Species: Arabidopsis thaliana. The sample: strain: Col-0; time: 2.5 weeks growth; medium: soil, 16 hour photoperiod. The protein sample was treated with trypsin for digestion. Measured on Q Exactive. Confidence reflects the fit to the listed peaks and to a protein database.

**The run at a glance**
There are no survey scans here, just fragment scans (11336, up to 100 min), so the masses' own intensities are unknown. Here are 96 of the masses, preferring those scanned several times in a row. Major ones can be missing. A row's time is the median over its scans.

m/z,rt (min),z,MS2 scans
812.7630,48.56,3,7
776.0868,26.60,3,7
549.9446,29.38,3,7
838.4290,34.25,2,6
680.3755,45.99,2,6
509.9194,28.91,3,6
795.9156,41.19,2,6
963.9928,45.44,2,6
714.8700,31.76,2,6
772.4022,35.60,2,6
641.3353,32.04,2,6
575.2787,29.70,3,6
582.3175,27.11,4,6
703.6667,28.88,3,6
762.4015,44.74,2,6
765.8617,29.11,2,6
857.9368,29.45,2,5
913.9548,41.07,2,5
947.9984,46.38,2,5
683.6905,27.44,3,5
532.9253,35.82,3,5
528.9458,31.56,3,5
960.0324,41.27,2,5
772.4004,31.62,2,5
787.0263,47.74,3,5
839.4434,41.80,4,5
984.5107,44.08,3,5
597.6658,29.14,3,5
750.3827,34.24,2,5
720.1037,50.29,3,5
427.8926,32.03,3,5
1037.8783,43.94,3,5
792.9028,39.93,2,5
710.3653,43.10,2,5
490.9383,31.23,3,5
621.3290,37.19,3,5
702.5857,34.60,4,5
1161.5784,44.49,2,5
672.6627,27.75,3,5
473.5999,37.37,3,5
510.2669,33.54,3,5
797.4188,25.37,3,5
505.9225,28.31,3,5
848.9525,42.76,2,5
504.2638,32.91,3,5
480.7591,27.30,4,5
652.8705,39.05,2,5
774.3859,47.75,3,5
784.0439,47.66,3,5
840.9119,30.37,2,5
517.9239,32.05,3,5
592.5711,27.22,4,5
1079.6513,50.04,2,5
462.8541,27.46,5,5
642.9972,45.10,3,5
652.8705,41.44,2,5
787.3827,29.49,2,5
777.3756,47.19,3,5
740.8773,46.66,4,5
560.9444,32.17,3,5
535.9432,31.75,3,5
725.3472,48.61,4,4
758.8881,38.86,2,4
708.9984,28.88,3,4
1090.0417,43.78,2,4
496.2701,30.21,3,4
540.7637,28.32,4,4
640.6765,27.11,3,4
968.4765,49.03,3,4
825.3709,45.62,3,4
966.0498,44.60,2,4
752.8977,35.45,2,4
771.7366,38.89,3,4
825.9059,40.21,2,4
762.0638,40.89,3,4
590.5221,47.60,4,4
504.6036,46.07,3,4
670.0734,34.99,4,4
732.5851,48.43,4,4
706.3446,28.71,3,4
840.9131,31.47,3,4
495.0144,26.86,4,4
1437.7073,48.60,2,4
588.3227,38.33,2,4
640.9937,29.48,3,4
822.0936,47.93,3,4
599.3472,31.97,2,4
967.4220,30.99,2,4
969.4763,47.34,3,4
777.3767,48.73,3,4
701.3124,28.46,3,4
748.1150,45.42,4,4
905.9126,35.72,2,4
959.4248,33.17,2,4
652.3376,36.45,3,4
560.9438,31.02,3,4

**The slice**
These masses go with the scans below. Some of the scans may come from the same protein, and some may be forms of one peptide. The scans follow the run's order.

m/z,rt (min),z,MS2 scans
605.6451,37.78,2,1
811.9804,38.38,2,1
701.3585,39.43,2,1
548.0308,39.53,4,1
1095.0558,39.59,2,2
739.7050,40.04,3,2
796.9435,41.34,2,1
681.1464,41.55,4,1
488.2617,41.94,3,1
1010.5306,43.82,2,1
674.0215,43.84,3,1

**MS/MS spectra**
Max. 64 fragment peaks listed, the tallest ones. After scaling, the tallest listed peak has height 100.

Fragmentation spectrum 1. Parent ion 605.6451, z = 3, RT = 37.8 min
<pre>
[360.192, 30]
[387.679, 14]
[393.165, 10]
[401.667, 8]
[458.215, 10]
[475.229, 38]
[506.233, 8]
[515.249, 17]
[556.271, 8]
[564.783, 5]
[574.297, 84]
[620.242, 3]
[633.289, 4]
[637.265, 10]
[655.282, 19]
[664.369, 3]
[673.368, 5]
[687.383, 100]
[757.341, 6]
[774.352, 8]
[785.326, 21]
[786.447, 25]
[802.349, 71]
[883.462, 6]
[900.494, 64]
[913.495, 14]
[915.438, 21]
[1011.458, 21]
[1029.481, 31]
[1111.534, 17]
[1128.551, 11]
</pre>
Annotation:
- 475.229: y4
- 574.297: y5 +V
- 687.383: y6 +L
- 786.447: y7 +V
- 900.494: y8 +N
- 655.282: b6
- 802.349: b7 +F
- 915.438: b8 +L
- 1029.481: b9 +N
- 515.249: b9(2+)
- 1128.551: b10 +V
- 564.783: b10(2+)
- 883.462: y8-NH3
- 637.265: b6-H2O
- 785.326: b7-NH3
- 393.165: b7-NH3(2+)
- 1011.458: b9-H2O
- 506.233: b9-H2O(2+)
- 1111.534: b10-NH3
- 556.271: b10-NH3(2+)
- 774.352: a7
Peptide call: QSHTSNFLNVLVDANR - confident, 99%
Source protein: ATP synthase subunit delta, chloroplastic (ATPD, Q9SSS9)

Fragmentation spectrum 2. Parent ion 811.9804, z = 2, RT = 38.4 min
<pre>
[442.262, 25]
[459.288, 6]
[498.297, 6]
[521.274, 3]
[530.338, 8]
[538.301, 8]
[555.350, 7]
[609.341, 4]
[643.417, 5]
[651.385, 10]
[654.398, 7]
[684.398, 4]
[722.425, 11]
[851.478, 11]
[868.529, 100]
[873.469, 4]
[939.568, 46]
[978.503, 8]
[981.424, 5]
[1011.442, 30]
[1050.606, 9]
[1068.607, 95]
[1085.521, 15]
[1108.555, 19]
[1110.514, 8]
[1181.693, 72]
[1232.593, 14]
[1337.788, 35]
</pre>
Annotation:
- 459.288: y4
- 530.338: y5 +A
- 643.417: y6 +L
- 868.529: y8 +PQ
- 939.568: y9 +A
- 1068.607: y10 +E
- 1181.693: y11 +L
- 1337.788: y12 +K(+27.99)
- 442.262: b4
- 555.350: b5 +L
- 684.398: b6 +E
- 1050.606: y10-H2O
- 498.297: int. VK(+27.99)LE
- 538.301: int. PQLAQ
- 651.385: int. PQLAQI
Peptide call: SVVK(+27.99)LEAPQLAQIAK - fairly confident, 90%
Source protein: ATP synthase subunit delta, chloroplastic (ATPD, Q9SSS9)

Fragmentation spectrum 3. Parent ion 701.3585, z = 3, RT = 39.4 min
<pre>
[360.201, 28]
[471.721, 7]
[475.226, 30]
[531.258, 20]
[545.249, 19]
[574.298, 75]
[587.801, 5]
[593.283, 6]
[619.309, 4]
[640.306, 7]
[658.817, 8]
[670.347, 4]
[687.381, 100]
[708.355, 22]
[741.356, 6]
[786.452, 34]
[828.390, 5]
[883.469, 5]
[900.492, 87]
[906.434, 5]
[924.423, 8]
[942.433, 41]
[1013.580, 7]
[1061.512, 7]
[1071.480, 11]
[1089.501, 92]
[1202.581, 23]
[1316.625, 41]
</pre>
Compared with scan 1, this peptide measures about 287.14 Da heavier. Recurring here: that scan's y4, y5, y6, y7 and y8. Moved by the same mass, divided by the ion's charge: that scan's b6 to 942.433 (b9 here), b7 to 1089.501 (b10 here), b8 to 1202.581 (b11 here), b9 to 1316.625 (b12 here), b9(2+) to 658.817 (b12(2+) here).
Annotation:
- 360.201: y3 +ANR
- 475.226: y4 +D
- 574.298: y5 +V
- 687.381: y6 +L
- 786.452: y7 +V
- 900.492: y8 +N
- 1013.580: y9 +L
- 640.306: b6
- 741.356: b7 +T
- 828.390: b8 +S
- 942.433: b9 +N
- 471.721: b9(2+)
- 1089.501: b10 +F
- 545.249: b10(2+)
- 1202.581: b11 +L
- 1316.625: b12 +N
- 658.817: b12(2+)
- 708.355: b13(2+) +V
- 670.347: y6-NH3
- 883.469: y8-NH3
- 924.423: b9-H2O
- 1071.480: b10-H2O
- 593.283: b11-NH3(2+)
- 1061.512: a10
Peptide call: SSLQSHTSNFLNVLVDANR - confident, 99%
Source protein: ATP synthase subunit delta, chloroplastic (ATPD, Q9SSS9)

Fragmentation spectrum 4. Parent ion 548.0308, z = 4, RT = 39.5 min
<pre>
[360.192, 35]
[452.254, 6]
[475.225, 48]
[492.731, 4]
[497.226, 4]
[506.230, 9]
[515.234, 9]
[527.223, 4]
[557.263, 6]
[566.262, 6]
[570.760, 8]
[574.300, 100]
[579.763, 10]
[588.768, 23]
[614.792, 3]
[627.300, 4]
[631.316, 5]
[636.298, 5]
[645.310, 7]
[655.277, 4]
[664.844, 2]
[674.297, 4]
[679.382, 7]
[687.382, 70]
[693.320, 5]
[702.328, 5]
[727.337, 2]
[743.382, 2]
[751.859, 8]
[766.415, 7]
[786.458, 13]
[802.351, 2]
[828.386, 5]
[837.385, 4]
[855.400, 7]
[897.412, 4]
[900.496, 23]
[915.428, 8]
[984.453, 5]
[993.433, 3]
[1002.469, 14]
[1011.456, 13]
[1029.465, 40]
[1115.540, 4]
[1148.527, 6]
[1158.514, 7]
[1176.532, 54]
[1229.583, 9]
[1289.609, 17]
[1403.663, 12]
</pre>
Relative to scan 3, the neutral mass is about 87.04 Da heavier. The peaks in common include that scan's y4, y5, y6, y7 and y8. Shifted by that mass, divided by the ion's charge: that scan's b6 to 727.337 (b7 here), b7 to 828.386 (b8 here), b8 to 915.428 (b9 here), b9 to 1029.465 (b10 here), b9(2+) to 515.234 (b10(2+) here).
Annotation:
- 475.225: y4
- 574.300: y5 +V
- 687.382: y6 +L
- 786.458: y7 +V
- 900.496: y8 +N
- 727.337: b7
- 828.386: b8 +T
- 915.428: b9 +S
- 1029.465: b10 +N
- 515.234: b10(2+)
- 1176.532: b11 +F
- 588.768: b11(2+)
- 1289.609: b12 +L
- 645.310: b12(2+)
- 1403.663: b13 +N
- 702.328: b13(2+)
- 751.859: b14(2+) +V
- 557.263: y5-NH3
- 897.412: b9-H2O
- 1011.456: b10-H2O
- 506.230: b10-H2O(2+)
- 1158.514: b11-H2O
- 579.763: b11-H2O(2+)
- 636.298: b12-H2O(2+)
- 693.320: b13-H2O(2+)
- 1148.527: a11
Peptide call: SSSLQSHTSNFLNVLVDANR - confident, 99%
Source protein: ATP synthase subunit delta, chloroplastic (ATPD, Q9SSS9)

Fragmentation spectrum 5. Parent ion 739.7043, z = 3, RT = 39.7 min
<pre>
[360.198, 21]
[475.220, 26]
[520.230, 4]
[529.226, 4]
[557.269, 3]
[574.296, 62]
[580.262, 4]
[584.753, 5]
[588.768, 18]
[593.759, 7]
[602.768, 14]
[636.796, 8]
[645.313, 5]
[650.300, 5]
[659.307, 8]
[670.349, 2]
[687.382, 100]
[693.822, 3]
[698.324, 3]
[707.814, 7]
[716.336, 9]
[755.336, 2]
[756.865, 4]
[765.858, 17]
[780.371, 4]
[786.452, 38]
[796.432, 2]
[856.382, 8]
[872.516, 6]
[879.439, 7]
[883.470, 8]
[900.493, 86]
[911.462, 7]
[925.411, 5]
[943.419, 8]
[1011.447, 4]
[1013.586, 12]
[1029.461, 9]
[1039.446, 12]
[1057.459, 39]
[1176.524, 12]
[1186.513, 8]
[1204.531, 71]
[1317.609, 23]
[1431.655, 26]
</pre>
Annotation:
- 360.198: y3 +ANR
- 475.220: y4 +D
- 574.296: y5 +V
- 687.382: y6 +L
- 786.452: y7 +V
- 900.493: y8 +N
- 1013.586: y9 +L
- 755.336: b7
- 856.382: b8 +T
- 943.419: b9 +S
- 1057.459: b10 +N
- 529.226: b10(2+)
- 1204.531: b11 +F
- 602.768: b11(2+)
- 1317.609: b12 +L
- 659.307: b12(2+)
- 1431.655: b13 +N
- 716.336: b13(2+)
- 765.858: b14(2+) +V
- 557.269: y5-NH3
- 670.349: y6-NH3
- 883.470: y8-NH3
- 925.411: b9-H2O
- 1039.446: b10-H2O
- 520.230: b10-H2O(2+)
- 1186.513: b11-H2O
- 593.759: b11-H2O(2+)
- 650.300: b12-H2O(2+)
- 707.814: b13-NH3(2+)
- 756.865: b14-H2O(2+)
- 1029.461: a10
- 1176.524: a11
Peptide call: SSSLQS(+27.99)HTSNFLNVLVDANR - doubtful, 20%; or SS(+27.99)SLQSHTSNFLNVLVDANR - doubtful, 20%; or SSS(+27.99)LQSHTSNFLNVLVDANR - doubtful, 20%; or S(+27.99)SSLQSHTSNFLNVLVDANR - doubtful, 20%; or something else - doubtful, 20%
Source protein: ATP synthase subunit delta, chloroplastic (ATPD, Q9SSS9)

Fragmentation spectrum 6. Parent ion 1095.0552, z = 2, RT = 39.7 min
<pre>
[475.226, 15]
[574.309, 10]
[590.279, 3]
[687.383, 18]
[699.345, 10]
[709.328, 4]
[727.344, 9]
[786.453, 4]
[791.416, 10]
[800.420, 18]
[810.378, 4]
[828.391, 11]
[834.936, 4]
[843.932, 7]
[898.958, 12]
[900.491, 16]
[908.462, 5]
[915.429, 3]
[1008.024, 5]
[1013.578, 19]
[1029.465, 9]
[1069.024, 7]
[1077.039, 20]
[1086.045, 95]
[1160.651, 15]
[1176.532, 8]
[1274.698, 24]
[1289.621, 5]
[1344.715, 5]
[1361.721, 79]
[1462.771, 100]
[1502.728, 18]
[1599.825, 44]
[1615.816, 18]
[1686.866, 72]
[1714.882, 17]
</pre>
Same neutral mass as scan 4, at another charge and at about the same time. Shared peaks include scan 4's b9, b10, b11, b12, y4, y6, y7 and y8.
Annotation:
- 475.226: y4
- 687.383: y6 +LV
- 786.453: y7 +V
- 900.491: y8 +N
- 1013.578: y9 +L
- 1160.651: y10 +F
- 1274.698: y11 +N
- 1361.721: y12 +S
- 1462.771: y13 +T
- 1599.825: y14 +H
- 800.420: y14(2+)
- 1686.866: y15 +S
- 843.932: y15(2+)
- 1008.024: y18(2+) +SLQ
- 590.279: b6
- 727.344: b7 +H
- 828.391: b8 +T
- 915.429: b9 +S
- 1029.465: b10 +N
- 1176.532: b11 +F
- 1289.621: b12 +L
- 1502.728: b14 +NV
- 1615.816: b15 +L
- 1714.882: b16 +V
- 1344.715: y12-NH3
- 791.416: y14-H2O(2+)
- 834.936: y15-H2O(2+)
- 898.958: y16-H2O(2+)
- 709.328: b7-H2O
- 810.378: b8-H2O
- 699.345: a7
- 1086.045: prec-H2O(2+)
Peptide call: SSSLQSHTSNFLNVLVDANR - confident, 99%
Source protein: ATP synthase subunit delta, chloroplastic (ATPD, Q9SSS9)

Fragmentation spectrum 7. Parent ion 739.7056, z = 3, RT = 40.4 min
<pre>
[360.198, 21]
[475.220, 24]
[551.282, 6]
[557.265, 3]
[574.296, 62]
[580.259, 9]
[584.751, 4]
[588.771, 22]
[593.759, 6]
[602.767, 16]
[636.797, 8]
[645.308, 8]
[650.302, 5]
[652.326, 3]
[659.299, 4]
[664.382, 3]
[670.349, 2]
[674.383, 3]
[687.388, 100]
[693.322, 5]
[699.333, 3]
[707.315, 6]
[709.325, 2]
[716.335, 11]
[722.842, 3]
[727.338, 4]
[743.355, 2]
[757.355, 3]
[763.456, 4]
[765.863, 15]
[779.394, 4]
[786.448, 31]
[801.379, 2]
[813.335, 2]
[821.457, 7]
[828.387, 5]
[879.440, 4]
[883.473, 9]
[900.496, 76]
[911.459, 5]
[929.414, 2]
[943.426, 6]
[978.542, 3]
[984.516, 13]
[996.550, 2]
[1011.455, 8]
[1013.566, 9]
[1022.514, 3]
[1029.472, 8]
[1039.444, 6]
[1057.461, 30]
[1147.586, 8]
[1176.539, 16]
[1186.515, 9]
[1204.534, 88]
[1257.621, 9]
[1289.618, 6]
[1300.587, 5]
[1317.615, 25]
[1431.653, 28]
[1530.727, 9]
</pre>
Against scan 6, the neutral mass is about 28.00 Da heavier. Recurring here: scan 6's b7, b8, y4, y6, y7, y8 and y9. Moved by the same mass: that scan's b9 to 943.426, b10 to 1057.461, b11 to 1204.534, b12 to 1317.615, b14 to 1530.727.
Annotation:
- 360.198: y3 +ANR
- 475.220: y4 +D
- 574.296: y5 +V
- 687.388: y6 +L
- 786.448: y7 +V
- 900.496: y8 +N
- 1013.566: y9 +L
- 727.338: b7
- 828.387: b8 +T
- 943.426: b9 +S(+27.99)
- 1057.461: b10 +N
- 1204.534: b11 +F
- 602.767: b11(2+)
- 1317.615: b12 +L
- 659.299: b12(2+)
- 1431.653: b13 +N
- 716.335: b13(2+)
- 1530.727: b14 +V
- 765.863: b14(2+)
- 557.265: y5-NH3
- 670.349: y6-NH3
- 883.473: y8-NH3
- 996.550: y9-NH3
- 709.325: b7-H2O
- 1039.444: b10-H2O
- 1186.515: b11-H2O
- 593.759: b11-H2O(2+)
- 1300.587: b12-NH3
- 650.302: b12-H2O(2+)
- 707.315: b13-H2O(2+)
- 757.355: b14-NH3(2+)
- 1176.539: a11
- 1289.618: a12
Peptide call: SSSLQSHTS(+27.99)NFLNVLVDANR - fairly confident, 85%; or something else - doubtful, 15%
Source protein: ATP synthase subunit delta, chloroplastic (ATPD, Q9SSS9)

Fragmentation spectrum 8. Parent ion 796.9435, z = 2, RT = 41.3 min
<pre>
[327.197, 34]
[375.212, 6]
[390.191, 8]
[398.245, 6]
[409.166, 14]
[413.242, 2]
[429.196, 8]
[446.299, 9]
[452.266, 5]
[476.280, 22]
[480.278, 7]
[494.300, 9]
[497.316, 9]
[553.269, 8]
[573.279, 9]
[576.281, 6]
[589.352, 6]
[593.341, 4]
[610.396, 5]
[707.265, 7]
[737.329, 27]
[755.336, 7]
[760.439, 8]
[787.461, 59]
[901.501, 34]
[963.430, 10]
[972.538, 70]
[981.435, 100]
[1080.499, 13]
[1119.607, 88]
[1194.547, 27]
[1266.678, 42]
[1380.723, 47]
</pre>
Annotation:
- 476.280: y4
- 589.352: y5 +I
- 787.461: y7 +PT
- 901.501: y8 +N
- 972.538: y9 +A
- 1119.607: y10 +F
- 1266.678: y11 +F
- 1380.723: y12 +N
- 413.242: int. PTIT
Peptide call: VLNFFANPTITVEK - confident, 99%
Source protein: ATP synthase subunit delta, chloroplastic (ATPD, Q9SSS9)

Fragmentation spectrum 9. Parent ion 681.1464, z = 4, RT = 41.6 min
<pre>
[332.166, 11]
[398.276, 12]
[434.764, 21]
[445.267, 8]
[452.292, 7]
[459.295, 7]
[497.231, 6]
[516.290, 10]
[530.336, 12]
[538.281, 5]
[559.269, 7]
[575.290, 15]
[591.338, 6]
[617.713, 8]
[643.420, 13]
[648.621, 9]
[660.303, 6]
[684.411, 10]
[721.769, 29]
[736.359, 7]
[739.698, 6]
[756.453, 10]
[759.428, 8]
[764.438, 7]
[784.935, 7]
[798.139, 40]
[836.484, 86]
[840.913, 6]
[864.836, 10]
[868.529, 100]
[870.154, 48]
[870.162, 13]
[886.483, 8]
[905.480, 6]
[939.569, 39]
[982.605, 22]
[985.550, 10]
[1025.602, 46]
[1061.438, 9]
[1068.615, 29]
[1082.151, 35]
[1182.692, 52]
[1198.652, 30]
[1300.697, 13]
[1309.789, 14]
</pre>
Against scan 2, the neutral mass is about 1098.61 Da heavier. Recurring here: that scan's y4, y5, y6, y8, y9 and y10.
Annotation:
- 459.295: y4
- 530.336: y5 +A
- 643.420: y6 +L
- 868.529: y8 +PQ
- 434.764: y8(2+)
- 939.569: y9 +A
- 1068.615: y10 +E
- 1309.789: y12 +KL
- 1025.602: y19(2+)
- 1082.151: y20(2+) +L
- 721.769: y20(3+)
- 798.139: y22(3+) +TQ
- 836.484: y23(3+) +D
- 870.162: y24(3+) +T
- 559.269: b5
Peptide call: LTDTQLAEVRSVVKLEAPQLAQIAK - confident, 99%
Source protein: ATP synthase subunit delta, chloroplastic (ATPD, Q9SSS9)

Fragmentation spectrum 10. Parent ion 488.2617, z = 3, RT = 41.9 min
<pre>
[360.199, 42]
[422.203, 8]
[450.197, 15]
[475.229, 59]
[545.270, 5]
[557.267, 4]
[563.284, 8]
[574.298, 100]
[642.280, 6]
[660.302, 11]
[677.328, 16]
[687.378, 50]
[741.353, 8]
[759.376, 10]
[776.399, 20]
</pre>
Against scan 1, this peptide measures about 352.15 Da lighter. The peaks in common include that scan's y4, y5 and y6. Moved by the same mass: scan 1's b7 to 450.197 (b4 here), b8 to 563.284 (b5 here), b9 to 677.328 (b6 here), b10 to 776.399 (b7 here).
Annotation:
- 360.199: y3 +ANR
- 475.229: y4 +D
- 574.298: y5 +V
- 687.378: y6 +L
- 450.197: b4
- 563.284: b5 +L
- 677.328: b6 +N
- 776.399: b7 +V
- 557.267: y5-NH3
- 545.270: b5-H2O
- 660.302: b6-NH3
- 759.376: b7-NH3
- 422.203: a4
Peptide call: TSNFLNVLVDANR - confident, 99%
Source protein: ATP synthase subunit delta, chloroplastic (ATPD, Q9SSS9)

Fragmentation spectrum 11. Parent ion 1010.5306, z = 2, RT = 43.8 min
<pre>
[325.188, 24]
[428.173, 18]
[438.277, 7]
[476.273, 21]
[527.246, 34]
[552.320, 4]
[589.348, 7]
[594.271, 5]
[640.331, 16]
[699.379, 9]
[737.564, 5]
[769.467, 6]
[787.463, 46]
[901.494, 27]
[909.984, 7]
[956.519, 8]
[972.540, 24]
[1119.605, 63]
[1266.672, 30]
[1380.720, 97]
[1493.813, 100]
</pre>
Compared with scan 8, this peptide measures about 427.17 Da heavier. The peaks in common include that scan's y4, y5, y7, y8, y9, y10, y11 and y12.
Annotation:
- 476.273: y4
- 589.348: y5 +I
- 787.463: y7 +PT
- 901.494: y8 +N
- 972.540: y9 +A
- 1119.605: y10 +F
- 1266.672: y11 +F
- 1380.720: y12 +N
- 1493.813: y13 +L
- 428.173: b4
- 527.246: b5 +V
- 640.331: b6 +L
- 325.188: int. PQV
- 699.379: int. PQVLNF
Peptide call: SDPQVLNFFANPTITVEK - confident, 99%
Source protein: ATP synthase subunit delta, chloroplastic (ATPD, Q9SSS9)

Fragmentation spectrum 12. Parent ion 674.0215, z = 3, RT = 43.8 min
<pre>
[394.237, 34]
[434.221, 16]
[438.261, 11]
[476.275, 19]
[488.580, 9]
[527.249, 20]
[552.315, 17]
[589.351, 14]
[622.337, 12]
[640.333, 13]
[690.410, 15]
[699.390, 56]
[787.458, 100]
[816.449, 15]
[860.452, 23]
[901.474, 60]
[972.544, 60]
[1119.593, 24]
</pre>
The same neutral mass as scan 11, in a different charge state and at about the same time. The peaks in common include that scan's b5, b6, y4, y5, y7, y9 and y10.
Annotation:
- 476.275: y4
- 589.351: y5 +I
- 690.410: y6 +T
- 787.458: y7 +P
- 394.237: y7(2+)
- 972.544: y9 +AN
- 1119.593: y10 +F
- 527.249: b5
- 640.333: b6 +L
- 552.315: int. PQVLN
- 699.390: int. PQVLNF
Peptide call: SDPQVLNFFANPTITVEK - fairly confident, 90%
Source protein: ATP synthase subunit delta, chloroplastic (ATPD, Q9SSS9)

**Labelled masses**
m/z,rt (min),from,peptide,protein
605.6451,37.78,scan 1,QSHTSNFLNVLVDANR,ATPD
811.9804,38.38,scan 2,SVVK(+27.99)LEAPQLAQIAK,ATPD
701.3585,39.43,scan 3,SSLQSHTSNFLNVLVDANR,ATPD
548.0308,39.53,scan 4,SSSLQSHTSNFLNVLVDANR,ATPD
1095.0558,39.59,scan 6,SSSLQSHTSNFLNVLVDANR,ATPD
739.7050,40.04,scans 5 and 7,SSSLQSHTS(+27.99)NFLNVLVDANR,ATPD
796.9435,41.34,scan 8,VLNFFANPTITVEK,ATPD
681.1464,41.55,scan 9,LTDTQLAEVRSVVKLEAPQLAQIAK,ATPD
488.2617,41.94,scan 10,TSNFLNVLVDANR,ATPD
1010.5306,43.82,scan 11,SDPQVLNFFANPTITVEK,ATPD
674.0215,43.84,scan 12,SDPQVLNFFANPTITVEK,ATPD

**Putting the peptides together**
- Scans 1, 2, 3, 4, 5, 6, 7, 8, 9, 10, 11 and 12: 8 peptides of ATP synthase subunit delta, chloroplastic (ATPD, Q9SSS9). These scans cover residues 84-101, 112-131 and 149-173 of its 234 residues.